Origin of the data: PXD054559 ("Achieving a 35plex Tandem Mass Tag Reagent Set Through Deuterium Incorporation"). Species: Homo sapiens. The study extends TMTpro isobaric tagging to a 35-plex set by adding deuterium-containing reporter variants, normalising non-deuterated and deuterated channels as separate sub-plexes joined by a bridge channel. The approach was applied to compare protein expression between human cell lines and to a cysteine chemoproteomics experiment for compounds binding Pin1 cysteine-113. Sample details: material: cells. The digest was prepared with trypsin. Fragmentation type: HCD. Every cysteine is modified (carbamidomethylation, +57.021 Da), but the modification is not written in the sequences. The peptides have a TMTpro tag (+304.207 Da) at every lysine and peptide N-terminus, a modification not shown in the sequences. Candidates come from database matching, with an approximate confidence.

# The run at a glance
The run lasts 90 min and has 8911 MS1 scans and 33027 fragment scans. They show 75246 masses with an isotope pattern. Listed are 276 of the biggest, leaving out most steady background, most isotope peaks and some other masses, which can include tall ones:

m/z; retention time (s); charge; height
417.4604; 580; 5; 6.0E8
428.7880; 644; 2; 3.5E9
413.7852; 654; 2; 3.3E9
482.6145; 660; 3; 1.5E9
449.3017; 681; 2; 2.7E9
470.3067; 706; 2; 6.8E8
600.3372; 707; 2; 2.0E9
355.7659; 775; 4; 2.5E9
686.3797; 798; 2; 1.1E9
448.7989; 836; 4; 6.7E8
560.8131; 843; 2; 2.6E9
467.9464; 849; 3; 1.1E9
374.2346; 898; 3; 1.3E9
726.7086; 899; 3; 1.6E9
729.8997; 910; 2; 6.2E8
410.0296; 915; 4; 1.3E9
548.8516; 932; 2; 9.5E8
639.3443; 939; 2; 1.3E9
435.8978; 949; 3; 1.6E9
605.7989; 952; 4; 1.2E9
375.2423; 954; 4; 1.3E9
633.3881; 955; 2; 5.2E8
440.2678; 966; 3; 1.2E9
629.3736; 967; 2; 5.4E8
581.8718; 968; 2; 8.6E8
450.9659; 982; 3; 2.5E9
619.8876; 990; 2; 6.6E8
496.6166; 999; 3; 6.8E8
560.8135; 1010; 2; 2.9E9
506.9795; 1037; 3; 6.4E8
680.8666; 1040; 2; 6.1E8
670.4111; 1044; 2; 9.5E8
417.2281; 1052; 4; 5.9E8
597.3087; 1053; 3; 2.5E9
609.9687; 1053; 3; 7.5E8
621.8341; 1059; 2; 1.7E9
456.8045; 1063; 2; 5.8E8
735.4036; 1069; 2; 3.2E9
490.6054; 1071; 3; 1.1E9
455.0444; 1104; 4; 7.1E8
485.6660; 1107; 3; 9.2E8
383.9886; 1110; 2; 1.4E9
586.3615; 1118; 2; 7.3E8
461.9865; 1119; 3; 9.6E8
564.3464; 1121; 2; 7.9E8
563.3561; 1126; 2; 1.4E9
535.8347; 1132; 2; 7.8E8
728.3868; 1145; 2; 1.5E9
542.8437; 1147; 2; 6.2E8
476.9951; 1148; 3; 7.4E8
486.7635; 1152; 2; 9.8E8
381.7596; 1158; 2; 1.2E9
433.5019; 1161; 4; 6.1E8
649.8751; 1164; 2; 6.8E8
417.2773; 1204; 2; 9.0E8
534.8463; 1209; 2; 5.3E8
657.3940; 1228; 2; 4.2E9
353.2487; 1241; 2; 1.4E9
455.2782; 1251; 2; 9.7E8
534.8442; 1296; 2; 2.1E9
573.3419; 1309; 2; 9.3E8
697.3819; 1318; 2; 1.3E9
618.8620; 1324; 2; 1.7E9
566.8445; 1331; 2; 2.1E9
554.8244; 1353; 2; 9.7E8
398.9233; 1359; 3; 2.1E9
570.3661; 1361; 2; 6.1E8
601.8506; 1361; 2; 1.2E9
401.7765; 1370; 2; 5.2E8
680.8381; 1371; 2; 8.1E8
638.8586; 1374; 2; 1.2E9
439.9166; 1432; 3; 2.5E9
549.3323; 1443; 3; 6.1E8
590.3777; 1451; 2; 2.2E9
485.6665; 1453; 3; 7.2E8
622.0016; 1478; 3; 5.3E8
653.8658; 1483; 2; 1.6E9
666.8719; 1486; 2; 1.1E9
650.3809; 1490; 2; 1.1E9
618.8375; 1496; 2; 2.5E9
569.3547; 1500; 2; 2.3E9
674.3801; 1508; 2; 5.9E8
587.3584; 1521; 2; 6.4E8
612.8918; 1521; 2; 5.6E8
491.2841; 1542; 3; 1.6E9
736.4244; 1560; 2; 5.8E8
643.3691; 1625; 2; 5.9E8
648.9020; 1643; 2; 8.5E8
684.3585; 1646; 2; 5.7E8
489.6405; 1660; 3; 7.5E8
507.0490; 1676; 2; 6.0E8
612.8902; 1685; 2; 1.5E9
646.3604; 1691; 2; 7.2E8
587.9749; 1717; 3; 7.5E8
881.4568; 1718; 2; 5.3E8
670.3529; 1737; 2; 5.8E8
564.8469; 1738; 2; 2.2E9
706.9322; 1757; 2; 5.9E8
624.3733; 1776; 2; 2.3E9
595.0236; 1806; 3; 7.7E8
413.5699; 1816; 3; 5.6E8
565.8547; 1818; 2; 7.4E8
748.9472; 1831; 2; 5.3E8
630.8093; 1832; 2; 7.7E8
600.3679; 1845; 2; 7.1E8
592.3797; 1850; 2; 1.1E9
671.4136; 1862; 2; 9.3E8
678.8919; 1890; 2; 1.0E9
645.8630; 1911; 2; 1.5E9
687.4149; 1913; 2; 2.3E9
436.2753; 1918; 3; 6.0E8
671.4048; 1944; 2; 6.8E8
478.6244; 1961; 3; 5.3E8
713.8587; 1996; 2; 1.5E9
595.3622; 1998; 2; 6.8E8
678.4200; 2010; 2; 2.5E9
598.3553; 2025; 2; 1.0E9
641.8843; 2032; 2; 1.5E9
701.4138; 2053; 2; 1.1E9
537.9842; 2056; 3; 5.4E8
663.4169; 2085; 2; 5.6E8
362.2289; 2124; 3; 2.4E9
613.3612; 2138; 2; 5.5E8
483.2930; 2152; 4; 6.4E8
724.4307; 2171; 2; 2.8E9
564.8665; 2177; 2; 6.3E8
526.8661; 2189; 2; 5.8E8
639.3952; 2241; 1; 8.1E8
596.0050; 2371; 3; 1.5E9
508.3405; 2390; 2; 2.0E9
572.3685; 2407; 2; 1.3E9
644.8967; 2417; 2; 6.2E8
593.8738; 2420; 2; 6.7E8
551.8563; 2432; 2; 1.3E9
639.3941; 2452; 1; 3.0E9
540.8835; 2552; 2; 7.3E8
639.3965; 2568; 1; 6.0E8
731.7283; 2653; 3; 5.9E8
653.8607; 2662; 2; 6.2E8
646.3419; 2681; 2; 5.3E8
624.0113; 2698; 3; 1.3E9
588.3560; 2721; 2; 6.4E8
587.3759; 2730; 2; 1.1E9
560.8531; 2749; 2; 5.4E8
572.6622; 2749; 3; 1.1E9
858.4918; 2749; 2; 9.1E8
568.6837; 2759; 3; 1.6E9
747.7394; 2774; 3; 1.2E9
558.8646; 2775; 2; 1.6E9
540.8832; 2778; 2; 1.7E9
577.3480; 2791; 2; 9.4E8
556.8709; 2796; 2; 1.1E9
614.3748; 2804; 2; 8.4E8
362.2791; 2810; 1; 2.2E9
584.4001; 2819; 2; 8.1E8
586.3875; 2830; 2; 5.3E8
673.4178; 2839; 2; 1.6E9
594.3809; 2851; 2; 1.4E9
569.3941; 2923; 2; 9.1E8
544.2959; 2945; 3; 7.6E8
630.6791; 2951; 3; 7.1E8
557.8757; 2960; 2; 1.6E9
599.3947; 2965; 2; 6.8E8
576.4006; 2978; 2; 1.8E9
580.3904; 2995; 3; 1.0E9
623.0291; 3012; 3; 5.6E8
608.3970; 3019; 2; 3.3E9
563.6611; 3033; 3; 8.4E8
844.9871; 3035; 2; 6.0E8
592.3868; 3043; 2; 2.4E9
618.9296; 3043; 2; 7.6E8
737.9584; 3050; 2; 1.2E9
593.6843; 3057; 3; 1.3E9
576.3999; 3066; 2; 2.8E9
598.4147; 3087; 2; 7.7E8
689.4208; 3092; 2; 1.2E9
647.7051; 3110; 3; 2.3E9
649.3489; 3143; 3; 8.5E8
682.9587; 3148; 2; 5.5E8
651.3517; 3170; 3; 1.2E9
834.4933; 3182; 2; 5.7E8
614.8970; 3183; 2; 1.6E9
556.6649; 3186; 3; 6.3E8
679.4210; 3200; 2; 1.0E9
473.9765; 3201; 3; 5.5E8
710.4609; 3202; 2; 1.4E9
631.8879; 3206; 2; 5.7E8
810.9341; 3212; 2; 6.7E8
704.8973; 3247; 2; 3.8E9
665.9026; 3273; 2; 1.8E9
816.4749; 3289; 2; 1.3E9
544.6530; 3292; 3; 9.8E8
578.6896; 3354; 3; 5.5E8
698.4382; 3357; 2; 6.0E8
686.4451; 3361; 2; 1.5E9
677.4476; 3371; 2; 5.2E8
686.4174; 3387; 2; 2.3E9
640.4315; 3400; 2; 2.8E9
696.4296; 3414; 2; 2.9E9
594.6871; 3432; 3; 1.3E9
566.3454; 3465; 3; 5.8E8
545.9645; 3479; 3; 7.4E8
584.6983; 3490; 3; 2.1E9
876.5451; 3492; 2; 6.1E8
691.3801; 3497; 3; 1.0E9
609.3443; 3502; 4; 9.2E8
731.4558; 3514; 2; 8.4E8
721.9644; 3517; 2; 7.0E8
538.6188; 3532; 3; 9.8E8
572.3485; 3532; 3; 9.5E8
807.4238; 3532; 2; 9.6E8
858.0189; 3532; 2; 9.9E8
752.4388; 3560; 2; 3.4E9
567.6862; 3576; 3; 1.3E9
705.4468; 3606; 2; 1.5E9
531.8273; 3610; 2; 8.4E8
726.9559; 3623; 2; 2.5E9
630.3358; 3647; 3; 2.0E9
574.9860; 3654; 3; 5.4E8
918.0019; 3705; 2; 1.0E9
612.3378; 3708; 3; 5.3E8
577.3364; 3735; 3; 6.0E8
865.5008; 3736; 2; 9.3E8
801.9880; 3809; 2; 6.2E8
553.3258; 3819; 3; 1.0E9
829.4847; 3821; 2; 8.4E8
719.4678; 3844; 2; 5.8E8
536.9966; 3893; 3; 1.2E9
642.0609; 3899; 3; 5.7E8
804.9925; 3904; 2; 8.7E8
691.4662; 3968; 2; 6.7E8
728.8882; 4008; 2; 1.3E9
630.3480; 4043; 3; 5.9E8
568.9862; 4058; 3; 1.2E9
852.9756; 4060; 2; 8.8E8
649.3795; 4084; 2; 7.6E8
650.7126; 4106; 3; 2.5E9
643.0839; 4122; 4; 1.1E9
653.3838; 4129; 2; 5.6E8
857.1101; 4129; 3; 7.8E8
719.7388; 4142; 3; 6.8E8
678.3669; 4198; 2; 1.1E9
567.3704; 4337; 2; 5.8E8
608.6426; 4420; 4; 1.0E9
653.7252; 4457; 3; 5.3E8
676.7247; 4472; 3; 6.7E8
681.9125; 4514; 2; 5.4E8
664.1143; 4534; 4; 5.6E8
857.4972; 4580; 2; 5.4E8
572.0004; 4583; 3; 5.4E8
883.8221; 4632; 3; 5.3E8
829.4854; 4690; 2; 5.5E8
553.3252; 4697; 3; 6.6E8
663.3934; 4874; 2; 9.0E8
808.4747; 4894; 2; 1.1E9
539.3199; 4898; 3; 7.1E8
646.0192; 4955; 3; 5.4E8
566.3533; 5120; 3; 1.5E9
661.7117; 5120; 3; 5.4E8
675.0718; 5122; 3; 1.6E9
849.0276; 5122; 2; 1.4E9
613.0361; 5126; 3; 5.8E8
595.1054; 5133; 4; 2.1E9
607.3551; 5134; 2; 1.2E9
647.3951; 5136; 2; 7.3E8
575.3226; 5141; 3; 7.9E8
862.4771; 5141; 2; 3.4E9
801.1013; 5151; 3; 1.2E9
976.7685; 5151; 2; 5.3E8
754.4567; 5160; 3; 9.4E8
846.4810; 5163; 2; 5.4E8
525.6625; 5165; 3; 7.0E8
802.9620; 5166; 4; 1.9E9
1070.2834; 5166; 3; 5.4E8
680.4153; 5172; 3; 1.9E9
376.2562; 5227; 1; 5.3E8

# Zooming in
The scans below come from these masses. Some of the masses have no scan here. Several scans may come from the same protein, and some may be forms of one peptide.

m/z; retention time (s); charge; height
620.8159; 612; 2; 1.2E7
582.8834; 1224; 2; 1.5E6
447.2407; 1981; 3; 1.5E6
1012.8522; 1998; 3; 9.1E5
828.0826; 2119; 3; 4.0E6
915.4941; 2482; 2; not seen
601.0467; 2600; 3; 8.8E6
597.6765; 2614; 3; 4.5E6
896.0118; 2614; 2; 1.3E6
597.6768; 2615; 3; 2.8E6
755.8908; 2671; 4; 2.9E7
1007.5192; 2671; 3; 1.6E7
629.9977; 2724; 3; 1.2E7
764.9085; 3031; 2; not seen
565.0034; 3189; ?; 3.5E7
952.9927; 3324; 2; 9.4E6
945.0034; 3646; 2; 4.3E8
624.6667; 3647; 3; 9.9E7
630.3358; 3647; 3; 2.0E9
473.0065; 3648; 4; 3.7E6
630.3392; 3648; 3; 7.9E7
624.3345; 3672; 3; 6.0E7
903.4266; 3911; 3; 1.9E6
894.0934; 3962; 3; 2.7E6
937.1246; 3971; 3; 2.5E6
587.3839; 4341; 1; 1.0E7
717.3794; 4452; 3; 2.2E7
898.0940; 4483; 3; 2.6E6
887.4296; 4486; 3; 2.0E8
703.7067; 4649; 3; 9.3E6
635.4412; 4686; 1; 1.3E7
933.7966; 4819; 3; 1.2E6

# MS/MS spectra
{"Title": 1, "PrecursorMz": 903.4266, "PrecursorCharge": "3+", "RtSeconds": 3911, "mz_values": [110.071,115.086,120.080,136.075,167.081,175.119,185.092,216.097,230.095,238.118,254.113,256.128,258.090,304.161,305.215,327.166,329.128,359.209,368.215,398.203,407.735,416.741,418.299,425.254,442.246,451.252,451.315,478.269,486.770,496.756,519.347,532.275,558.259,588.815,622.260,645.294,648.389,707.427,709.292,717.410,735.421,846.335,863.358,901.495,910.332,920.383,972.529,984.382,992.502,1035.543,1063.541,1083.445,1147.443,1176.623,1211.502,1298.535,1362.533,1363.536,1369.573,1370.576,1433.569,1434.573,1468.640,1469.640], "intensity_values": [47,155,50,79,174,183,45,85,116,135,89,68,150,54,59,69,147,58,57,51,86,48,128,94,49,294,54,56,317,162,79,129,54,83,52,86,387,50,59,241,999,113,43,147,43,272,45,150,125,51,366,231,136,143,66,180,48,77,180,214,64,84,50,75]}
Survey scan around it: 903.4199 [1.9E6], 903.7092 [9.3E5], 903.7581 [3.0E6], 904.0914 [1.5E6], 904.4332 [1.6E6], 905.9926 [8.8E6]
Candidates, best first: {"LTESPCALVASQYGW[Dioxidation]SGNM[Oxidation]ER": "90%"}
Protein: Endoplasmin (HSP90B1, P14625)
Assignments: 175.119 -> y1, 304.161 -> y2, 622.260 -> y5, 709.292 -> y6, 984.382 -> y8, 1147.443 -> y9, 1362.533 -> y11, 1433.569 -> y12, 418.299 -> b1, 519.347 -> b2, 648.389 -> b3, 735.421 -> b4, 992.502 -> b6, 1063.541 -> b7, 1176.623 -> b8, 558.259 -> y5-CH4SO, 645.294 -> y6-CH4SO, 863.358 -> y7-CH4SO, 910.332 -> y7-NH3, 920.383 -> y8-CH4SO, 1083.445 -> y9-CH4SO, 1211.502 -> y10-CH4SO, 1298.535 -> y11-CH4SO, 1369.573 -> y12-CH4SO, 1468.640 -> y13-CH4SO, 717.410 -> b4-H2O, 707.427 -> a4, 1035.543 -> a7, 167.081 -> int(SP-H2O), 185.092 -> int(SP), 216.097 -> int(SQ), 230.095 -> int(PC-CO), 258.090 -> int(PC), 329.128 -> int(PCA), 136.075 -> imm(Y), 305.215 -> tag ion, 1363.536 -> y11 isotope, 1370.576 -> y12-CH4SO isotope, 1434.573 -> y12 isotope, 1469.640 -> y13-CH4SO isotope

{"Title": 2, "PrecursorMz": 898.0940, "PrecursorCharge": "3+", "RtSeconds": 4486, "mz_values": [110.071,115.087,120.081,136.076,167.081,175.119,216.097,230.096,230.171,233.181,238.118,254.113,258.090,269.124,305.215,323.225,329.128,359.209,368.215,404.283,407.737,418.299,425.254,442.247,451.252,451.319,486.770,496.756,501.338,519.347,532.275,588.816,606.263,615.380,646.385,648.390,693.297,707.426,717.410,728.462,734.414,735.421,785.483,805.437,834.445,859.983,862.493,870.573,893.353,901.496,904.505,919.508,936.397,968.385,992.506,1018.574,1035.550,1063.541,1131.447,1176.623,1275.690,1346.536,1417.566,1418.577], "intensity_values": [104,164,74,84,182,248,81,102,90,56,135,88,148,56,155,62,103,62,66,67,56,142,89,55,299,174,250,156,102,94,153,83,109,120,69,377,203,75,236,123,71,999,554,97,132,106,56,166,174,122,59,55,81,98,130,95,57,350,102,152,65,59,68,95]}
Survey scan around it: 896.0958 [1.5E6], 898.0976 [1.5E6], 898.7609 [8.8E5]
Against scan 1, the neutral mass is about 16.00 Da lighter. Shared peaks include that scan's b1, b2, b3, b4, b6, b7, b8 and y1. Moved by the same mass: scan 1's y5 to 606.263, y6 to 693.297, y8 to 968.385, y9 to 1131.447, y11 to 1346.536.
Candidates, best first: {"LTESPCALVASQYGW[Dioxidation]SGNMER": "85%"}
Protein: Endoplasmin (HSP90B1, P14625)
Assignments: 175.119 -> y1, 606.263 -> y5, 693.297 -> y6, 968.385 -> y8, 1131.447 -> y9, 1346.536 -> y11, 1417.566 -> y12, 418.299 -> b1, 519.347 -> b2, 648.390 -> b3, 735.421 -> b4, 992.506 -> b6, 1063.541 -> b7, 1176.623 -> b8, 1275.690 -> b9, 893.353 -> y7-H2O, 501.338 -> b2-H2O, 717.410 -> b4-H2O, 707.426 -> a4, 1035.550 -> a7, 216.097 -> int(SQ), 230.096 -> int(PC-CO), 258.090 -> int(PC), 329.128 -> int(PCA), 136.076 -> imm(Y), 305.215 -> tag ion, 1418.577 -> y12 isotope

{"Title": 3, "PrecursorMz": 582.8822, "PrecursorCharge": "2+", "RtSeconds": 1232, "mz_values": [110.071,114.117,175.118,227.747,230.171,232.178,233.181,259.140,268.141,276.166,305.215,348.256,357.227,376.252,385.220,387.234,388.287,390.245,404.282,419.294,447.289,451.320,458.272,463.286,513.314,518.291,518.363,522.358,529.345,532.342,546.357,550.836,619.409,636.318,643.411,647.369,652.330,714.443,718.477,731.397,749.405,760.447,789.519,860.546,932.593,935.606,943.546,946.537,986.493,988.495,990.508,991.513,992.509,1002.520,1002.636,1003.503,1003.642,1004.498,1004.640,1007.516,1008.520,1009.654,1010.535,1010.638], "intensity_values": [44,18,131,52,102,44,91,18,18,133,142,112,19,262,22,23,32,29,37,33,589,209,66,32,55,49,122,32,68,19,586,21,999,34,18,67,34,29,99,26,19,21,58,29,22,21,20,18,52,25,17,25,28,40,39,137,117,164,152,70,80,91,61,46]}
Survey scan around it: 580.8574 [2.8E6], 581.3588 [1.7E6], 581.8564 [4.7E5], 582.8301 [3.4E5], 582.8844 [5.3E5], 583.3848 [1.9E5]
Candidates, best first: unidentified

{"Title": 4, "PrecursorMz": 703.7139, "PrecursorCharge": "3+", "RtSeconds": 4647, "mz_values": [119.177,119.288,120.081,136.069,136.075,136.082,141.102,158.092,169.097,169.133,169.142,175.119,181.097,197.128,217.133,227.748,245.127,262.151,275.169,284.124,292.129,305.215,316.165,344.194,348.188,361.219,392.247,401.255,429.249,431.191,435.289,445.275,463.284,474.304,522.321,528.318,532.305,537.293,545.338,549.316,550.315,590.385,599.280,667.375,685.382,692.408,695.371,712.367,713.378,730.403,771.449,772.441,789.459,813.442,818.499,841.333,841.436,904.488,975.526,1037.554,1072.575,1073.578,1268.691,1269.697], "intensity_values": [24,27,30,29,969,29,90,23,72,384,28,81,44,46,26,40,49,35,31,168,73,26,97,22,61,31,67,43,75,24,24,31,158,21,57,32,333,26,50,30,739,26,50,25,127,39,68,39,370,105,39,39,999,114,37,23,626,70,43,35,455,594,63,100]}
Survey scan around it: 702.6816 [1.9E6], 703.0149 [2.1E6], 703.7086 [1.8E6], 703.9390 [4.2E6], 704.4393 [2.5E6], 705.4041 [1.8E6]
Candidates, best first: {"SASYQPVPADPFAIVSR": "99%"}
Protein: Angiomotin (AMOT, Q4VCS5)
Assignments: 175.119 -> y1, 262.151 -> y2, 361.219 -> y3, 474.304 -> y4, 545.338 -> y5, 692.408 -> y6, 789.459 -> y7, 904.488 -> y8, 975.526 -> y9, 1072.575 -> y10, 1268.691 -> y12, 392.247 -> b1, 463.284 -> b2, 550.315 -> b3, 713.378 -> b4, 841.436 -> b5, 1037.554 -> b7, 158.092 -> y1-NH3, 245.127 -> y2-NH3, 344.194 -> y3-NH3, 528.318 -> y5-NH3, 771.449 -> y7-H2O, 772.441 -> y7-NH3, 445.275 -> b2-H2O, 532.305 -> b3-H2O, 695.371 -> b4-H2O, 435.289 -> a2, 522.321 -> a3, 685.382 -> a4, 813.442 -> a5, 141.102 -> int(PA-CO), 169.097 -> int(PA), 169.133 -> int(PV-CO), 197.128 -> int(PV), 284.124 -> int(PAD), 292.129 -> int(YQ), 316.165 -> int(PFA), 429.249 -> int(PFAI), 431.191 -> int(ADPF), 599.280 -> int(PADPFA), 120.081 -> imm(F), 136.075 -> imm(Y), 305.215 -> tag ion, 1073.578 -> y10 isotope

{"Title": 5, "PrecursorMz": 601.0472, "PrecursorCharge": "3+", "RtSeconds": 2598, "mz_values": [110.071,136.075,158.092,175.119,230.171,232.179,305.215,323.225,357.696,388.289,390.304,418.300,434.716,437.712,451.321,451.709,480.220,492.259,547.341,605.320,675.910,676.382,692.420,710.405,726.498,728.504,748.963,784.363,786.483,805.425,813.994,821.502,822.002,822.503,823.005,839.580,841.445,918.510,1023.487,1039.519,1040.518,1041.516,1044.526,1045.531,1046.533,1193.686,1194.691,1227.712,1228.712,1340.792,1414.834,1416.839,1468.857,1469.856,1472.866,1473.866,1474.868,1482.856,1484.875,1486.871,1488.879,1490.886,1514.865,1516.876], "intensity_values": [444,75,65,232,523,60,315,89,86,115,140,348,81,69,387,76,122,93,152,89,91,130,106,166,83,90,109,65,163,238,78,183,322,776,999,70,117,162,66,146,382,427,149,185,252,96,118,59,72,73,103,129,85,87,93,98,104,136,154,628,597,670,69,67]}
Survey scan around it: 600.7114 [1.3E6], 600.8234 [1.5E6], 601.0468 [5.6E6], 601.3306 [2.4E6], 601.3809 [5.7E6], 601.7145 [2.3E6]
Candidates, best first: {"LEEELKK": "90%"}
Protein: Angiomotin (AMOT, Q4VCS5) (or a close relative)
Assignments: 451.321 -> y1, 692.420 -> y6++, 418.300 -> b1, 547.341 -> b2, 676.382 -> b3, 805.425 -> b4, 918.510 -> b5, 675.910 -> b6++, 390.304 -> a1, 305.215 -> tag ion

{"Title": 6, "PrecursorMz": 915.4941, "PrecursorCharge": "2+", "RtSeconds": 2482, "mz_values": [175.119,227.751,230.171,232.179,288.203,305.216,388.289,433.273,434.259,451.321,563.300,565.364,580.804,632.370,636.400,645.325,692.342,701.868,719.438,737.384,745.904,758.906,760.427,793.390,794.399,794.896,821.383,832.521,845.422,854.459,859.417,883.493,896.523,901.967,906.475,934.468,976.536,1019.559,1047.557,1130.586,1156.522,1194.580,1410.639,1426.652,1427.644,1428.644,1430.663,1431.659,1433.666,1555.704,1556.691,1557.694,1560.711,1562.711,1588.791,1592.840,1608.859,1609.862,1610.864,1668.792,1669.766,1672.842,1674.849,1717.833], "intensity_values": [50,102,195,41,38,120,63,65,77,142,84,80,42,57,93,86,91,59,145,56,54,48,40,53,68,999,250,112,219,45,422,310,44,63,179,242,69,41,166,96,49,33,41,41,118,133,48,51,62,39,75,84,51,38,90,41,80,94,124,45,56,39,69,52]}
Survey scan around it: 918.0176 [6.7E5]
Candidates, best first: {"EEEEILM[Oxidation]ANK": "99%"}
Protein: Angiomotin (AMOT, Q4VCS5)
Assignments: 451.321 -> y1, 565.364 -> y2, 636.400 -> y3, 896.523 -> y5, 434.259 -> b1, 563.300 -> b2, 692.342 -> b3, 821.383 -> b4, 934.468 -> b5, 1047.557 -> b6, 1194.580 -> b7, 719.438 -> y4-CH4SO, 832.521 -> y5-CH4SO, 1130.586 -> b7-CH4SO, 793.390 -> a4, 906.475 -> a5, 1019.559 -> a6, 883.493 -> p-CH4SO++, 305.216 -> tag ion

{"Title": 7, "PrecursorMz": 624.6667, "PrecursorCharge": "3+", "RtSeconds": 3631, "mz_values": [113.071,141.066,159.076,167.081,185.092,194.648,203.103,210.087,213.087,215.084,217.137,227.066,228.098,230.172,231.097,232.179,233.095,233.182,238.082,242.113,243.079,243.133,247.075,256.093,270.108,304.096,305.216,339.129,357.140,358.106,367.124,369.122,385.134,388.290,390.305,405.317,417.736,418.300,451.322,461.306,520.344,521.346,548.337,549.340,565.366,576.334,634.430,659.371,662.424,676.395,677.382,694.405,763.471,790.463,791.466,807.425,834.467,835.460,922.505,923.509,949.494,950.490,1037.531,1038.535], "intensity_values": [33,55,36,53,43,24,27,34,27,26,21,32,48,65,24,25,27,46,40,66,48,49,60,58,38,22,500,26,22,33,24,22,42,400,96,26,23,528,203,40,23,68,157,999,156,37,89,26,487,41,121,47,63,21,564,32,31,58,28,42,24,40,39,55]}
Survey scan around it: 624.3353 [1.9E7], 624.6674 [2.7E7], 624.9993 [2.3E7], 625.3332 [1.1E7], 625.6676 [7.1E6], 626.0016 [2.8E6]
Candidates, best first: unknown

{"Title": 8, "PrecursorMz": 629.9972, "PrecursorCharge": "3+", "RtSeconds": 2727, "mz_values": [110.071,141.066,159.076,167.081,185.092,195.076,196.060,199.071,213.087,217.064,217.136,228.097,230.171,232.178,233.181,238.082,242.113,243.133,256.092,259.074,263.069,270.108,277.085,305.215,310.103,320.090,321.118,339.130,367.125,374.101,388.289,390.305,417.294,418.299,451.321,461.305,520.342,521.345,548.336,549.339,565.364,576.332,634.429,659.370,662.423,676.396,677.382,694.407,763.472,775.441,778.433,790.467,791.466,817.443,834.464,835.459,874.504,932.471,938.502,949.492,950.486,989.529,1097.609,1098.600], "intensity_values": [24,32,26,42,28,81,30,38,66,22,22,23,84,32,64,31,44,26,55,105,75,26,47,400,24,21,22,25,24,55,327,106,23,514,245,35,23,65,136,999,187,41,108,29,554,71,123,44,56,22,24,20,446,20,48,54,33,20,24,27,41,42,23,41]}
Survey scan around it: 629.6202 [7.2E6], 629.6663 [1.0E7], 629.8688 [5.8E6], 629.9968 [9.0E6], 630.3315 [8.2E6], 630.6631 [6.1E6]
Candidates, best first: no confident match

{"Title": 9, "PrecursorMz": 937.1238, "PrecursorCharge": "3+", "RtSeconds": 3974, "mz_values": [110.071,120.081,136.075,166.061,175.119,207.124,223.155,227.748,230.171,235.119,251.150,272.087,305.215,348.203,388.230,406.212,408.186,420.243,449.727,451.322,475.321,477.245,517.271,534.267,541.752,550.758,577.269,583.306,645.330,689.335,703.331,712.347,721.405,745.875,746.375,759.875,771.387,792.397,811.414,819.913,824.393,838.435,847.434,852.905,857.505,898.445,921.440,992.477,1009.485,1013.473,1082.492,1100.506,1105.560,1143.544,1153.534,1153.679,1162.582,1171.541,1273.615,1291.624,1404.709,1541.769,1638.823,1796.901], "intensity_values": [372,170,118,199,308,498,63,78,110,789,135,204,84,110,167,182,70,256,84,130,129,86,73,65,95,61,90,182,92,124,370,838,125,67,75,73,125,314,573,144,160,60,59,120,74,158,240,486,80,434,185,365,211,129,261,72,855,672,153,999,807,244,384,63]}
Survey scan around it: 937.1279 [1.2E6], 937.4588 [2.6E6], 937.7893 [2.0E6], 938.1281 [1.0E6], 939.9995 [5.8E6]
Candidates, best first: {"DYEVSDSAPHLEGLAEFQENVR": "99%"}
Protein: Kinetochore protein Spc25 (SPC25, Q9HBM1)
Assignments: 175.119 -> y1, 388.230 -> y3, 517.271 -> y4, 645.330 -> y5, 792.397 -> y6, 921.440 -> y7, 992.477 -> y8, 1105.560 -> y9, 1162.582 -> y10, 1291.624 -> y11, 1404.709 -> y12, 1541.769 -> y13, 771.387 -> y13++, 1638.823 -> y14, 819.913 -> y14++, 1796.901 -> y16, 420.243 -> b1, 583.306 -> b2, 712.347 -> b3, 811.414 -> b4, 898.445 -> b5, 1013.473 -> b6, 1100.506 -> b7, 1171.541 -> b8, 703.331 -> b10++, 759.875 -> b11++, 824.393 -> b12++, 852.905 -> b13++, 1009.485 -> b16++, 1273.615 -> y11-H2O, 1082.492 -> b7-H2O, 1153.534 -> b8-H2O, 1143.544 -> a8, 207.124 -> int(PH-CO), 223.155 -> int(HL-CO), 235.119 -> int(PH), 251.150 -> int(HL), 348.203 -> int(PHL), 477.245 -> int(PHLE), 534.267 -> int(PHLEG), 110.071 -> imm(H), 120.081 -> imm(F), 136.075 -> imm(Y), 305.215 -> tag ion

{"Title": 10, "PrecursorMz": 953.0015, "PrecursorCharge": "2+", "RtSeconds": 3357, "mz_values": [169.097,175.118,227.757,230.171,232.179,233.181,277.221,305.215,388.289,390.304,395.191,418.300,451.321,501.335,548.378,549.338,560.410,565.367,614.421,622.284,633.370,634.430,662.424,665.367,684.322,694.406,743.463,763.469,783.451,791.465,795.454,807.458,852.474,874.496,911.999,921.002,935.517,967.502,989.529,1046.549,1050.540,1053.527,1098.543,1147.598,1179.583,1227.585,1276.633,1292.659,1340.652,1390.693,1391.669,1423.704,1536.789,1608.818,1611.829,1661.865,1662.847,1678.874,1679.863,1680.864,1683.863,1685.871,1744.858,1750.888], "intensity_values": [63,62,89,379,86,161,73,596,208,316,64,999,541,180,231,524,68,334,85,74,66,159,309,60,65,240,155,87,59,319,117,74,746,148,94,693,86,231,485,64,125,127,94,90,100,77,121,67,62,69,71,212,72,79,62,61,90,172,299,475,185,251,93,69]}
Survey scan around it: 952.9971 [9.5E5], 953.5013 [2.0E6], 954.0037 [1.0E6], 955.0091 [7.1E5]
Candidates, best first: {"LMIEM[Oxidation]DGTENK": "99%"}
Protein: Alpha-enolase (ENO1, P06733)
Assignments: 451.321 -> y1, 565.367 -> y2, 694.406 -> y3, 795.454 -> y4, 852.474 -> y5, 967.502 -> y6, 418.300 -> b1, 549.338 -> b2, 662.424 -> b3, 791.465 -> b4, 1053.527 -> b6, 1340.652 -> b9, 1050.540 -> y7-CH4SO, 1179.583 -> y8-CH4SO, 1292.659 -> y9-CH4SO, 1423.704 -> y10-CH4SO, 989.529 -> b6-CH4SO, 1046.549 -> b7-CH4SO, 1147.598 -> b8-CH4SO, 1390.693 -> b10-CH4SO, 390.304 -> a1, 634.430 -> a3, 763.469 -> a4, 921.002 -> p-CH4SO++, 305.215 -> tag ion

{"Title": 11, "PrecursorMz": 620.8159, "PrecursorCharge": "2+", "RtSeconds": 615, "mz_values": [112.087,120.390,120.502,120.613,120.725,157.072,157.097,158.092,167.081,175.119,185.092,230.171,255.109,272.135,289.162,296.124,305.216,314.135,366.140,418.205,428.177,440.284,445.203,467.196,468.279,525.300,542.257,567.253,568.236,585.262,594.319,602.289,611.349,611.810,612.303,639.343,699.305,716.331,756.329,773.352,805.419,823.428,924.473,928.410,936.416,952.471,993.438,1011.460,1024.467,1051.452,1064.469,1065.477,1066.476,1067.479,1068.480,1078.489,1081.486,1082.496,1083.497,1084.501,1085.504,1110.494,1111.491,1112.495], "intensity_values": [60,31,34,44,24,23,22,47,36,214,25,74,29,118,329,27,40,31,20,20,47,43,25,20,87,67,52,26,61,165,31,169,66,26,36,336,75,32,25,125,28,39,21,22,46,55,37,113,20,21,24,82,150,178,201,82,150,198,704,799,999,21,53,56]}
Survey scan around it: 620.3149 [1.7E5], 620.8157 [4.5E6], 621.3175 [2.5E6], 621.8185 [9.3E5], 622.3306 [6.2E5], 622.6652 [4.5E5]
Candidates, best first: {"YGNPSENR": "99%"}
Protein: Angiomotin (AMOT, Q4VCS5)
Assignments: 175.119 -> y1, 289.162 -> y2, 418.205 -> y3, 602.289 -> y5, 716.331 -> y6, 773.352 -> y7, 468.279 -> b1, 525.300 -> b2, 639.343 -> b3, 823.428 -> b5, 952.471 -> b6, 158.092 -> y1-NH3, 272.135 -> y2-NH3, 585.262 -> y5-NH3, 699.305 -> y6-NH3, 756.329 -> y7-NH3, 805.419 -> b5-H2O, 440.284 -> a1, 611.349 -> a3, 924.473 -> a6, 611.810 -> p-H2O++, 612.303 -> p-NH3++, 296.124 -> int(PSE-H2O), 314.135 -> int(PSE), 428.177 -> int(NPSE), 112.087 -> imm(R-NH3), 305.216 -> tag ion

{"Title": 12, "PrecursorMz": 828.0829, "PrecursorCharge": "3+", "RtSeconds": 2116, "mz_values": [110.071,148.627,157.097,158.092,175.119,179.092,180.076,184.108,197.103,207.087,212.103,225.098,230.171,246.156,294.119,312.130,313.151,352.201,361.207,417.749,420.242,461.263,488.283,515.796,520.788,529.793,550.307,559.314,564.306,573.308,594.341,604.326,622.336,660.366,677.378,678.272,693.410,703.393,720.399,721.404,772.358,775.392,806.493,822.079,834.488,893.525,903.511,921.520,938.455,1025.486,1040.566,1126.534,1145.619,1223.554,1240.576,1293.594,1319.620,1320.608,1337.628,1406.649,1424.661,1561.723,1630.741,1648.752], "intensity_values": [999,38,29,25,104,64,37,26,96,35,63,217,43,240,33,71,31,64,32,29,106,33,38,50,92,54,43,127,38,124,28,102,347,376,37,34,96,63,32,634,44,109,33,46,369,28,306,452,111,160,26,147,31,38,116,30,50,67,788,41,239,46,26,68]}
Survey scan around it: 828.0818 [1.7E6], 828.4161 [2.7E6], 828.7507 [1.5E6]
Candidates, best first: {"DTTVISHSPNTSYDTALEAR": "99%"}
Protein: Angiomotin (AMOT, Q4VCS5)
Assignments: 175.119 -> y1, 246.156 -> y2, 488.283 -> y4, 559.314 -> y5, 660.366 -> y6, 775.392 -> y7, 938.455 -> y8, 1025.486 -> y9, 1126.534 -> y10, 1240.576 -> y11, 1337.628 -> y12, 1424.661 -> y13, 1561.723 -> y14, 1648.752 -> y15, 420.242 -> b1, 622.336 -> b3, 721.404 -> b4, 834.488 -> b5, 921.520 -> b6, 529.793 -> b7++, 1145.619 -> b8, 573.308 -> b8++, 158.092 -> y1-NH3, 1223.554 -> y11-NH3, 1319.620 -> y12-H2O, 1320.608 -> y12-NH3, 1406.649 -> y13-H2O, 772.358 -> y14-H2O++, 1630.741 -> y15-H2O, 604.326 -> b3-H2O, 703.393 -> b4-H2O, 903.511 -> b6-H2O, 1040.566 -> b7-H2O, 520.788 -> b7-H2O++, 564.306 -> b8-H2O++, 594.341 -> a3, 693.410 -> a4, 806.493 -> a5, 893.525 -> a6, 822.079 -> p-H2O+++, 184.108 -> int(PN-CO), 197.103 -> int(SH-CO), 207.087 -> int(SH-H2O), 212.103 -> int(PN), 225.098 -> int(SH), 294.119 -> int(SHS-H2O), 312.130 -> int(SHS), 313.151 -> int(PNT), 678.272 -> int(PNTSYD), 110.071 -> imm(H)

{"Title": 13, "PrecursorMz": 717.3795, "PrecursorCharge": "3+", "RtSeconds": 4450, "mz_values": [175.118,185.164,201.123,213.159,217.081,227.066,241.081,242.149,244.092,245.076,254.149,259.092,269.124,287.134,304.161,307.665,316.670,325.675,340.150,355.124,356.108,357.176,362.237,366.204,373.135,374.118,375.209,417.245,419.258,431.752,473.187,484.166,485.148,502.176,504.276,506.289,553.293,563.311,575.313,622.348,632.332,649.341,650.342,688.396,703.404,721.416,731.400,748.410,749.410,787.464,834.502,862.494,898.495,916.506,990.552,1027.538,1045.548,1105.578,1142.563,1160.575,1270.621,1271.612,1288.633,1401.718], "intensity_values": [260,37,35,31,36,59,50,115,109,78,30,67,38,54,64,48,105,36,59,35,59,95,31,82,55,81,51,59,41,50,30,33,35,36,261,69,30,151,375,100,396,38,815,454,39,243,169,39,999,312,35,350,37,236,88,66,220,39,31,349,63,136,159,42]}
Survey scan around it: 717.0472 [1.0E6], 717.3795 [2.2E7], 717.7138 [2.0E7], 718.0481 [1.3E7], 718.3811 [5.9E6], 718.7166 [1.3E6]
Candidates, best first: {"GGSGSVLQDEEVLASLER": "99%"}
Protein: Ubiquitin-associated protein 1 (UBAP1, Q9NZ09)
Assignments: 175.118 -> y1, 304.161 -> y2, 417.245 -> y3, 504.276 -> y4, 575.313 -> y5, 688.396 -> y6, 787.464 -> y7, 916.506 -> y8, 1045.548 -> y9, 1160.575 -> y10, 1288.633 -> y11, 1401.718 -> y12, 362.237 -> b1, 419.258 -> b2, 506.289 -> b3, 563.311 -> b4, 650.342 -> b5, 749.410 -> b6, 862.494 -> b7, 990.552 -> b8, 1105.578 -> b9, 287.134 -> y2-NH3, 898.495 -> y8-H2O, 1027.538 -> y9-H2O, 1142.563 -> y10-H2O, 1270.621 -> y11-H2O, 1271.612 -> y11-NH3, 632.332 -> b5-H2O, 731.400 -> b6-H2O, 622.348 -> a5, 721.416 -> a6, 834.502 -> a7, 185.164 -> int(VL-CO), 201.123 -> int(SL), 213.159 -> int(VL), 217.081 -> int(DE-CO), 227.066 -> int(DE-H2O), 241.081 -> int(EE-H2O), 242.149 -> int(LQ), 244.092 -> int(QD), 245.076 -> int(DE), 259.092 -> int(EE), 355.124 -> int(QDE-H2O), 356.108 -> int(DEE-H2O), 357.176 -> int(LQD), 373.135 -> int(QDE), 374.118 -> int(DEE), 473.187 -> int(DEEV), 502.176 -> int(QDEE)

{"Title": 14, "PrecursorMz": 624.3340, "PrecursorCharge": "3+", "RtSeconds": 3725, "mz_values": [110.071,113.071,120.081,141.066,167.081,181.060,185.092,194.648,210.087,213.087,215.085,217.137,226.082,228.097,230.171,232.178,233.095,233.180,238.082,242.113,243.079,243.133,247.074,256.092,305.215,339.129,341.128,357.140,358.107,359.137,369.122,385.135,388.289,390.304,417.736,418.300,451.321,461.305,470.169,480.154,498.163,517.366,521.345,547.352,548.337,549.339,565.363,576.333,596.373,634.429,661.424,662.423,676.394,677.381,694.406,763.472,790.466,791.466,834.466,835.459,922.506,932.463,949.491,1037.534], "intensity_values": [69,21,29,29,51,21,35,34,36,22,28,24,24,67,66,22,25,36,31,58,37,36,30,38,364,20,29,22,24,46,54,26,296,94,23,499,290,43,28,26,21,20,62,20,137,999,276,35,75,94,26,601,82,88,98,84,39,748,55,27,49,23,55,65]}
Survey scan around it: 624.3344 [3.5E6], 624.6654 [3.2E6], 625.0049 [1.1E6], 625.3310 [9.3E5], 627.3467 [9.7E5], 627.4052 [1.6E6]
Relative to scan 10, the neutral mass is about 34.01 Da lighter. Recurring here: scan 10's b1, b2, b3, b4, y1, y2 and y3.
Candidates, best first: {"LMIEMDGT[Dehydrated]ENK": "85%"}
Protein: Alpha-enolase (ENO1, P06733)
Assignments: 451.321 -> y1, 565.363 -> y2, 694.406 -> y3, 834.466 -> y5, 417.736 -> y5++, 949.491 -> y6, 418.300 -> b1, 549.339 -> b2, 662.423 -> b3, 791.466 -> b4, 922.506 -> b5, 1037.534 -> b6, 547.352 -> y2-H2O, 548.337 -> y2-NH3, 676.394 -> y3-H2O, 677.381 -> y3-NH3, 932.463 -> y6-NH3, 390.304 -> a1, 521.345 -> a2, 634.429 -> a3, 763.472 -> a4, 113.071 -> int(GT[Dehydrated]-CO), 141.066 -> int(GT[Dehydrated]), 185.092 -> int(T[Dehydrated]E-CO), 213.087 -> int(T[Dehydrated]E), 238.082 -> int(DGT[Dehydrated]-H2O), 243.133 -> int(IE), 247.074 -> int(MD), 256.092 -> int(DGT[Dehydrated]), 385.135 -> int(DGT[Dehydrated]E), 305.215 -> tag ion

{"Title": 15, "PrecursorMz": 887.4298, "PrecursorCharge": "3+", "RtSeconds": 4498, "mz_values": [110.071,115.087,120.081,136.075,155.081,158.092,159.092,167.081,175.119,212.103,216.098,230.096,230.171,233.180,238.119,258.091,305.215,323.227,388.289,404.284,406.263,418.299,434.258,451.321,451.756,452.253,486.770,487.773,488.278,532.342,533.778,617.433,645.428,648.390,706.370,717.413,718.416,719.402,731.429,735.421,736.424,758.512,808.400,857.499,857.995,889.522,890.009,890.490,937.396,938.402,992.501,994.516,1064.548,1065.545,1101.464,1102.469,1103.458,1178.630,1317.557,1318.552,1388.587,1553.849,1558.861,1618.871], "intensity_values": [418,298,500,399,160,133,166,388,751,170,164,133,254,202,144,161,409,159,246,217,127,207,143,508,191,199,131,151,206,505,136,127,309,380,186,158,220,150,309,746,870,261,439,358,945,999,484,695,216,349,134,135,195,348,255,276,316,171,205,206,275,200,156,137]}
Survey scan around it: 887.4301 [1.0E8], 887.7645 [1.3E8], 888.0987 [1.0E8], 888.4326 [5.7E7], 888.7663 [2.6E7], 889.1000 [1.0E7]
Relative to scan 2, this peptide measures about 31.99 Da lighter. Shared peaks include scan 2's b1, b3, b4, b6 and y1.
Candidates, best first: {"LTESPCALVASQYGWSGNMER": "90%"}
Protein: Endoplasmin (HSP90B1, P14625)
Assignments: 175.119 -> y1, 418.299 -> b1, 648.390 -> b3, 735.421 -> b4, 992.501 -> b6, 158.092 -> y1-NH3, 717.413 -> b4-H2O, 136.075 -> imm(Y), 159.092 -> imm(W), 305.215 -> tag ion

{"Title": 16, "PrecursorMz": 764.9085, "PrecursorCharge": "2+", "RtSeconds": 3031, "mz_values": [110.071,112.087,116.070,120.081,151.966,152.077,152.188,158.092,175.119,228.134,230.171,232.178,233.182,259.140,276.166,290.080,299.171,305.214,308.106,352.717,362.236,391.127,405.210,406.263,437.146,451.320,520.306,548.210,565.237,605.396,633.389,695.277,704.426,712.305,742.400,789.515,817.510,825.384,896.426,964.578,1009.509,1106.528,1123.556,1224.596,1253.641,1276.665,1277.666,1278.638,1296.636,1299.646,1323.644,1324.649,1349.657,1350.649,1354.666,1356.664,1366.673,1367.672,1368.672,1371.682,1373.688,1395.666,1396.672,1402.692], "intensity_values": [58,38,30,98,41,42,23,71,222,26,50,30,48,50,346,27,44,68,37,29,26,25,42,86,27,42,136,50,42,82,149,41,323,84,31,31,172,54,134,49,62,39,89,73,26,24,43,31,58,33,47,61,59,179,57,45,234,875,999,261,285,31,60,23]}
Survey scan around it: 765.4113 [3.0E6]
Candidates, best first: {"TNIAIFCETR": "99%"}
Protein: Fatty acid CoA ligase Acsl3 (ACSL3, O95573)
Assignments: 175.119 -> y1, 276.166 -> y2, 405.210 -> y3, 565.237 -> y4, 712.305 -> y5, 825.384 -> y6, 896.426 -> y7, 1009.509 -> y8, 1123.556 -> y9, 406.263 -> b1, 520.306 -> b2, 633.389 -> b3, 704.426 -> b4, 817.510 -> b5, 964.578 -> b6, 1253.641 -> b8, 158.092 -> y1-NH3, 259.140 -> y2-NH3, 548.210 -> y4-NH3, 695.277 -> y5-NH3, 1106.528 -> y9-NH3, 605.396 -> a3, 789.515 -> a5, 299.171 -> int(NIA), 391.127 -> int(CET), 437.146 -> int(FCE), 112.087 -> imm(R-NH3), 120.081 -> imm(F), 305.214 -> tag ion

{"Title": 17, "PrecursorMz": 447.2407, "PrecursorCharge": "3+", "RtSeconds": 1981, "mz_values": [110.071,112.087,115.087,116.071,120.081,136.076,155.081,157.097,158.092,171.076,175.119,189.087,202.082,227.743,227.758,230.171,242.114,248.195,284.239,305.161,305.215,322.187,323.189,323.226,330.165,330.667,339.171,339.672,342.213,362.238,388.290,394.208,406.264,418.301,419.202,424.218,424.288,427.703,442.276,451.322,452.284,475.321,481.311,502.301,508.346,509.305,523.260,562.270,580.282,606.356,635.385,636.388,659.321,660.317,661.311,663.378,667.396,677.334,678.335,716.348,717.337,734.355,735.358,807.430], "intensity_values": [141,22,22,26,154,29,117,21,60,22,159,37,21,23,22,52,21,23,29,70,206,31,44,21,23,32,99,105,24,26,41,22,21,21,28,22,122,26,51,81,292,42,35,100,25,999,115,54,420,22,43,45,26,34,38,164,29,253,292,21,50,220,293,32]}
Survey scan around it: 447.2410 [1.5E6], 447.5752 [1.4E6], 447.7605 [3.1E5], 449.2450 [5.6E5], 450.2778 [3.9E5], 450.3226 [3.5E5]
Candidates, best first: {"FGPGPGSNFR": "99%"}
Protein: Heterogeneous nuclear ribonucleoproteins A2/B1 (HNRNPA2B1, P22626)
Assignments: 175.119 -> y1, 322.187 -> y2, 523.260 -> y4, 580.282 -> y5, 677.334 -> y6, 339.171 -> y6++, 734.355 -> y7, 452.284 -> b1, 509.305 -> b2, 606.356 -> b3, 663.378 -> b4, 158.092 -> y1-NH3, 305.161 -> y2-NH3, 419.202 -> y3-NH3, 562.270 -> y5-H2O, 659.321 -> y6-H2O, 330.165 -> y6-H2O++, 716.348 -> y7-H2O, 717.337 -> y7-NH3, 424.288 -> a1, 481.311 -> a2, 635.385 -> a4, 155.081 -> int(GP), 202.082 -> int(SN), 242.114 -> int(PGS), 112.087 -> imm(R-NH3), 120.081 -> imm(F), 305.215 -> tag ion

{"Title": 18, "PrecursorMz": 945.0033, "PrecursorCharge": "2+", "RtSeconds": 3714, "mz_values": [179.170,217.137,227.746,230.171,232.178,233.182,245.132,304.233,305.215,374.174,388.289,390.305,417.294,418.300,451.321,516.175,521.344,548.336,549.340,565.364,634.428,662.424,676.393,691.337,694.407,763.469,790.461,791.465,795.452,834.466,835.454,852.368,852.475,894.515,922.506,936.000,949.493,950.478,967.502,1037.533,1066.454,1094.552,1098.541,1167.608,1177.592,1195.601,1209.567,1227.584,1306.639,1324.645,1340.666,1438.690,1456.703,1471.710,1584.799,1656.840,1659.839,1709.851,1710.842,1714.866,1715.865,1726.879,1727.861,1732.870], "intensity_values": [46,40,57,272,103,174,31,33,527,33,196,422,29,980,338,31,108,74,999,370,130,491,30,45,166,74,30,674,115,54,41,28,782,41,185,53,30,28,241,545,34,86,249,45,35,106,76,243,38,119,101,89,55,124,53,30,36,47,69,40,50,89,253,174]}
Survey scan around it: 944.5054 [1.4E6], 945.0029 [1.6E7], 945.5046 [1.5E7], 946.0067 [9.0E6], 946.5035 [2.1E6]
Against scan 10, this peptide measures about 16.00 Da lighter. Shared peaks include that scan's b3, b4, y1, y2, y3, y4, y5 and y6. Shifted by that mass: that scan's b6 to 1037.533, b9 to 1324.645.
Candidates, best first: {"LMIEMDGTENK": "99%"}
Protein: Alpha-enolase (ENO1, P06733)
Assignments: 451.321 -> y1, 565.364 -> y2, 694.407 -> y3, 795.452 -> y4, 852.475 -> y5, 967.502 -> y6, 1098.541 -> y7, 1227.584 -> y8, 1340.666 -> y9, 1471.710 -> y10, 418.300 -> b1, 549.340 -> b2, 662.424 -> b3, 791.465 -> b4, 922.506 -> b5, 1037.533 -> b6, 1094.552 -> b7, 1195.601 -> b8, 1324.645 -> b9, 1438.690 -> b10, 548.336 -> y2-NH3, 676.393 -> y3-H2O, 834.466 -> y5-H2O, 835.454 -> y5-NH3, 949.493 -> y6-H2O, 950.478 -> y6-NH3, 1209.567 -> y8-H2O, 1177.592 -> b8-H2O, 1306.639 -> b9-H2O, 390.305 -> a1, 521.344 -> a2, 634.428 -> a3, 763.469 -> a4, 894.515 -> a5, 1167.608 -> a8, 936.000 -> p-H2O++, 217.137 -> int(MI-CO), 245.132 -> int(MI), 374.174 -> int(MIE), 305.215 -> tag ion

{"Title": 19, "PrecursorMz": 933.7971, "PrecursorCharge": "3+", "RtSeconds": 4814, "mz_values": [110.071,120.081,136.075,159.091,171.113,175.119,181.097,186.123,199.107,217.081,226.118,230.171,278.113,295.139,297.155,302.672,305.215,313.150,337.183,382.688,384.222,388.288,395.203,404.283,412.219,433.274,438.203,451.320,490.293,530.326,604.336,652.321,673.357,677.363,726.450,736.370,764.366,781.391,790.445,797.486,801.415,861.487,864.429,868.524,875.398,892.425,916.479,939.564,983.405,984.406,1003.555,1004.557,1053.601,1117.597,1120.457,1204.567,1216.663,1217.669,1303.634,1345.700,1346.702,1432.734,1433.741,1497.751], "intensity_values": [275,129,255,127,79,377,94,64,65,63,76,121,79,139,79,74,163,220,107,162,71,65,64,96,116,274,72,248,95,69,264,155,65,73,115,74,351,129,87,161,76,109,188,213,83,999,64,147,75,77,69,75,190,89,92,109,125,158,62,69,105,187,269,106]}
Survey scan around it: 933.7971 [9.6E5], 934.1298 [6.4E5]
Candidates, best first: {"QGNCQPTNVSEYNAAALM[Oxidation]ELLR": "99%"}
Protein: Angiomotin (AMOT, Q4VCS5)
Assignments: 175.119 -> y1, 530.326 -> y4, 677.363 -> y5, 790.445 -> y6, 861.487 -> y7, 1003.555 -> y9, 1117.597 -> y10, 433.274 -> b1, 490.293 -> b2, 604.336 -> b3, 764.366 -> b4, 892.425 -> b5, 1204.567 -> b8, 1303.634 -> b9, 726.450 -> y6-CH4SO, 797.486 -> y7-CH4SO, 868.524 -> y8-CH4SO, 939.564 -> y9-CH4SO, 1053.601 -> y10-CH4SO, 1216.663 -> y11-CH4SO, 1345.700 -> y12-CH4SO, 1432.734 -> y13-CH4SO, 875.398 -> b5-NH3, 736.370 -> a4, 864.429 -> a5, 295.139 -> int(PTN-H2O), 313.150 -> int(PTN), 412.219 -> int(PTNV), 136.075 -> imm(Y), 305.215 -> tag ion, 1004.557 -> y9 isotope, 1217.669 -> y11-CH4SO isotope, 1346.702 -> y12-CH4SO isotope, 1433.741 -> y13-CH4SO isotope

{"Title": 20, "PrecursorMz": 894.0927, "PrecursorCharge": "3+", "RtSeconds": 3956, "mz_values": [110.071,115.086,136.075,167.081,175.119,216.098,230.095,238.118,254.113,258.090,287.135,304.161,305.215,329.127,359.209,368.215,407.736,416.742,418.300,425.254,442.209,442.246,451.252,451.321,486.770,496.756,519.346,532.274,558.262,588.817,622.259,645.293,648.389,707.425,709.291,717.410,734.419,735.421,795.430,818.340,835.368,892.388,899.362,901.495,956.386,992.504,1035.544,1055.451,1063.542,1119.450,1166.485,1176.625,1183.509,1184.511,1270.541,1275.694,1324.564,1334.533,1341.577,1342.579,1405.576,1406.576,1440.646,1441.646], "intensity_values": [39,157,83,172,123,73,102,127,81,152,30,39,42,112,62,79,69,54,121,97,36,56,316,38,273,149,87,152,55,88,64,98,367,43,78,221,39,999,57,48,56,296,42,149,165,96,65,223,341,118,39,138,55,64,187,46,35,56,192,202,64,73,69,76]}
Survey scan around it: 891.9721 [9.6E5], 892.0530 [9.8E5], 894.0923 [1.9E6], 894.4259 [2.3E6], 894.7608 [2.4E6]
Against scan 15, the neutral mass is about 19.99 Da heavier. Recurring here: that scan's b1, b3, b4, b6 and y1.
Candidates, best first: {"LTESPCALVASQYGW[Trp->Kynurenin]SGNM[Oxidation]ER": "90%"}
Protein: Endoplasmin (HSP90B1, P14625)
Assignments: 175.119 -> y1, 304.161 -> y2, 622.259 -> y5, 709.291 -> y6, 899.362 -> y7, 956.386 -> y8, 1119.450 -> y9, 1334.533 -> y11, 1405.576 -> y12, 418.300 -> b1, 519.346 -> b2, 648.389 -> b3, 735.421 -> b4, 992.504 -> b6, 1063.542 -> b7, 1176.625 -> b8, 1275.694 -> b9, 287.135 -> y2-NH3, 558.262 -> y5-CH4SO, 645.293 -> y6-CH4SO, 835.368 -> y7-CH4SO, 892.388 -> y8-CH4SO, 1055.451 -> y9-CH4SO, 1183.509 -> y10-CH4SO, 1270.541 -> y11-CH4SO, 1341.577 -> y12-CH4SO, 1440.646 -> y13-CH4SO, 717.410 -> b4-H2O, 707.425 -> a4, 1035.544 -> a7, 216.098 -> int(SQ), 230.095 -> int(PC-CO), 258.090 -> int(PC), 329.127 -> int(PCA), 442.209 -> int(PCAL), 136.075 -> imm(Y), 305.215 -> tag ion, 1184.511 -> y10-CH4SO isotope, 1342.579 -> y12-CH4SO isotope, 1406.576 -> y12 isotope, 1441.646 -> y13-CH4SO isotope

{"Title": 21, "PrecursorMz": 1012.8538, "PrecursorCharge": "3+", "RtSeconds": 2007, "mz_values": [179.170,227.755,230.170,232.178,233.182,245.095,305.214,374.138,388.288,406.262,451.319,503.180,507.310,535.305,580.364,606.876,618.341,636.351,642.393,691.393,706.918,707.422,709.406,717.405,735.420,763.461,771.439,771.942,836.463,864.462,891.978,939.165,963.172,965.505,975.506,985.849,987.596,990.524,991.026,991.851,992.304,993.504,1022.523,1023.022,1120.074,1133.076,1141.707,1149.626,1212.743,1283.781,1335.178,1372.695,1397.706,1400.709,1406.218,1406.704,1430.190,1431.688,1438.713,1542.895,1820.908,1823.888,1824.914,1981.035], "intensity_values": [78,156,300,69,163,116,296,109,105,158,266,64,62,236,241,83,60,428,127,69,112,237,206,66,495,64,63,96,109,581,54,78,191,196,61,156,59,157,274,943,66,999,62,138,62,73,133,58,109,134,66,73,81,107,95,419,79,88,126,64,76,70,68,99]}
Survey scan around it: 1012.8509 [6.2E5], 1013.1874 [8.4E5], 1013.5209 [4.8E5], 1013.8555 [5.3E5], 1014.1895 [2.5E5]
Candidates, best first: {"TETVEEPM[Oxidation]EEEEAAKEEK": "99%"}
Protein: Endoplasmin (HSP90B1, P14625)
Assignments: 451.319 -> y1, 580.364 -> y2, 709.406 -> y3, 1141.707 -> y4, 1212.743 -> y5, 606.876 -> y5++, 1283.781 -> y6, 642.393 -> y6++, 706.918 -> y7++, 771.439 -> y8++, 1022.523 -> y12++, 406.262 -> b1, 535.305 -> b2, 636.351 -> b3, 735.420 -> b4, 864.462 -> b5, 993.504 -> b6, 691.393 -> y3-H2O, 990.524 -> y12-CH4SO++, 618.341 -> b3-H2O, 717.405 -> b4-H2O, 1431.688 -> b10-CH4SO, 507.310 -> a2, 707.422 -> a4, 836.463 -> a5, 965.505 -> a6, 245.095 -> int(PM[Oxidation]), 374.138 -> int(EPM[Oxidation]), 503.180 -> int(EEPM[Oxidation]), 305.214 -> tag ion, 771.942 -> y8++ isotope, 991.026 -> y12-CH4SO++ isotope, 1023.022 -> y12++ isotope

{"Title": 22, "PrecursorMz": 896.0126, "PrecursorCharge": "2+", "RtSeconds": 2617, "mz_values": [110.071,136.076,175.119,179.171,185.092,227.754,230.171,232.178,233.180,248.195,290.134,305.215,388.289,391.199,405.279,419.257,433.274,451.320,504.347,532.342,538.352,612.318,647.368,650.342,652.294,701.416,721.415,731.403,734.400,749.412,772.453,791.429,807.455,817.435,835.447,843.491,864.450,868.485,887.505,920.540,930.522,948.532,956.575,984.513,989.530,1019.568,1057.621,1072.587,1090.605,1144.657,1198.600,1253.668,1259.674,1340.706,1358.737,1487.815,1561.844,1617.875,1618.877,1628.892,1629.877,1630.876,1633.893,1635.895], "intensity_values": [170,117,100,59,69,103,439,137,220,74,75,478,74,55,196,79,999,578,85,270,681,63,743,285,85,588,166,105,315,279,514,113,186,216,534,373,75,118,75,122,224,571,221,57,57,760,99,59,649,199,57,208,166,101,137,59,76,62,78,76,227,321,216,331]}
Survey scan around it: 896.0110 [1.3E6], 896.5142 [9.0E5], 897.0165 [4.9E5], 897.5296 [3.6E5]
Candidates, best first: {"QVDSTLAAYSK": "99%"}
Protein: Zinc finger protein 507 (ZNF507, Q8TCN5)
Assignments: 451.320 -> y1, 538.352 -> y2, 701.416 -> y3, 772.453 -> y4, 843.491 -> y5, 956.575 -> y6, 1057.621 -> y7, 1144.657 -> y8, 1259.674 -> y9, 1358.737 -> y10, 433.274 -> b1, 532.342 -> b2, 647.368 -> b3, 734.400 -> b4, 835.447 -> b5, 948.532 -> b6, 1019.568 -> b7, 1090.605 -> b8, 1253.668 -> b9, 1340.706 -> b10, 817.435 -> b5-H2O, 930.522 -> b6-H2O, 1072.587 -> b8-H2O, 405.279 -> a1, 504.347 -> a2, 807.455 -> a5, 920.540 -> a6, 887.505 -> p-NH3++, 136.076 -> imm(Y), 305.215 -> tag ion

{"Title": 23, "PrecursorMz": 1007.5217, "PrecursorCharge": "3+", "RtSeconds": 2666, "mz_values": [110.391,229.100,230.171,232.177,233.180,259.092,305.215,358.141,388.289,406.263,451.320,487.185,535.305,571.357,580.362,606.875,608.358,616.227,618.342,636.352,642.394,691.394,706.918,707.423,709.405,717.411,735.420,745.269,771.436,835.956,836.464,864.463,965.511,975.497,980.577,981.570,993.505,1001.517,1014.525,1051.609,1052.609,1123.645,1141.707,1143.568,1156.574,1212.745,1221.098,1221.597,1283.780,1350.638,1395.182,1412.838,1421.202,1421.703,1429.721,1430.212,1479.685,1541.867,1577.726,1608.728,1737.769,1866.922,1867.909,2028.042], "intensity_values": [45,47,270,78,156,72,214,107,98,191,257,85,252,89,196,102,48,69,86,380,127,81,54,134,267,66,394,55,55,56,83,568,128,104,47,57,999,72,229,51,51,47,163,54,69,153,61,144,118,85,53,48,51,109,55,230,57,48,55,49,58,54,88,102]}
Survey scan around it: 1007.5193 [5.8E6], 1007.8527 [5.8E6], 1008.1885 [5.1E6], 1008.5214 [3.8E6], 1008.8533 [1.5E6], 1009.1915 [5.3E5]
Relative to scan 21, the neutral mass is about 16.00 Da lighter. The peaks in common include scan 21's y3, y4, y5, y5++, y6, y6++, y7++ and y8++. Shifted by that mass, divided by the ion's charge: scan 21's y12++ to 1014.525.
Candidates, best first: {"TETVEEPMEEEEAAKEEK": "99%"}
Protein: Endoplasmin (HSP90B1, P14625)
Assignments: 451.320 -> y1, 580.362 -> y2, 709.405 -> y3, 1141.707 -> y4, 571.357 -> y4++, 1212.745 -> y5, 606.875 -> y5++, 1283.780 -> y6, 642.394 -> y6++, 706.918 -> y7++, 1541.867 -> y8, 771.436 -> y8++, 835.956 -> y9++, 2028.042 -> y12, 1014.525 -> y12++, 1143.568 -> y14++, 406.263 -> b1, 535.305 -> b2, 636.352 -> b3, 735.420 -> b4, 864.463 -> b5, 993.505 -> b6, 1221.597 -> b8, 1350.638 -> b9, 1479.685 -> b10, 1608.728 -> b11, 1737.769 -> b12, 1156.574 -> b15++, 1221.098 -> b16++, 691.394 -> y3-H2O, 618.342 -> b3-H2O, 717.411 -> b4-H2O, 975.497 -> b6-H2O, 608.358 -> a3, 707.423 -> a4, 836.464 -> a5, 965.511 -> a6, 1001.517 -> p-H2O+++, 229.100 -> int(PM), 259.092 -> int(EE), 358.141 -> int(EPM), 487.185 -> int(EEPM), 616.227 -> int(PMEEE), 745.269 -> int(PMEEEE), 305.215 -> tag ion

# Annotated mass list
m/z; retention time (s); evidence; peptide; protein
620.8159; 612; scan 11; YGNPSENR; AMOT
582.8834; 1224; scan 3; no label; -
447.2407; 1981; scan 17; FGPGPGSNFR; HNRNPA2B1
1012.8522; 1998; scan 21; TETVEEPM[Oxidation]EEEEAAKEEK; HSP90B1
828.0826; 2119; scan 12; DTTVISHSPNTSYDTALEAR; AMOT
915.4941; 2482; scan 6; EEEEILM[Oxidation]ANK; AMOT
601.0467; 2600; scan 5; LEEELKK; AMOT (or a close relative)
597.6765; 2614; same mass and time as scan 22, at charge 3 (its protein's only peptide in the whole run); QVDSTLAAYSK; ZNF507 (rests on one peptide)
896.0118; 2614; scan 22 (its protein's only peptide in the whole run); QVDSTLAAYSK; ZNF507 (rests on one peptide)
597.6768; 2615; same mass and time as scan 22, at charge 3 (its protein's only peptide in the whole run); QVDSTLAAYSK; ZNF507 (rests on one peptide)
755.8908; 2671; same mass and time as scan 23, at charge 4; TETVEEPMEEEEAAKEEK; HSP90B1
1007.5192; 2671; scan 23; TETVEEPMEEEEAAKEEK; HSP90B1
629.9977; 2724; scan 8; no label; -
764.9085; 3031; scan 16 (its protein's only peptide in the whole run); TNIAIFCETR; ACSL3 (rests on one peptide)
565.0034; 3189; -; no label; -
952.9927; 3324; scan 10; LMIEM[Oxidation]DGTENK; ENO1
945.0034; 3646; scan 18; LMIEMDGTENK; ENO1
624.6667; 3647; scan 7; no label; -
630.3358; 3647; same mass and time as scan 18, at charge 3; LMIEMDGTENK; ENO1
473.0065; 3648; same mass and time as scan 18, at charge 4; LMIEMDGTENK; ENO1
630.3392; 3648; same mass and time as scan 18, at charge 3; LMIEMDGTENK; ENO1
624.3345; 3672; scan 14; LMIEMDGT[Dehydrated]ENK; ENO1
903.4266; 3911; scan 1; LTESPCALVASQYGW[Dioxidation]SGNM[Oxidation]ER; HSP90B1
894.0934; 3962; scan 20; LTESPCALVASQYGW[Trp->Kynurenin]SGNM[Oxidation]ER; HSP90B1
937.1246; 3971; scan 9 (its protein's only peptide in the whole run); DYEVSDSAPHLEGLAEFQENVR; SPC25 (rests on one peptide)
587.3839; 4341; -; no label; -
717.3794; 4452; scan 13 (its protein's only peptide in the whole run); GGSGSVLQDEEVLASLER; UBAP1 (rests on one peptide)
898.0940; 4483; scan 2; LTESPCALVASQYGW[Dioxidation]SGNMER; HSP90B1
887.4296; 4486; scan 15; LTESPCALVASQYGWSGNMER; HSP90B1
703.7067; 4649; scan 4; SASYQPVPADPFAIVSR; AMOT
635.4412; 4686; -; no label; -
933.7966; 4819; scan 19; QGNCQPTNVSEYNAAALM[Oxidation]ELLR; AMOT

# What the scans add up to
- Scans 1, 2, 15, 20, 21 and 23: 2 peptides of Endoplasmin (HSP90B1, P14625). These scans cover residues 286-303 and 640-660 of its 803 residues.
- Scans 4, 5, 6, 11, 12 and 19: 6 peptides of Angiomotin (AMOT, Q4VCS5). These scans cover residues 25-32, 417-433, 589-595, 644-665, 707-726 and 730-739 of its 1084 residues. 1 of the peptides could also come from a close relative.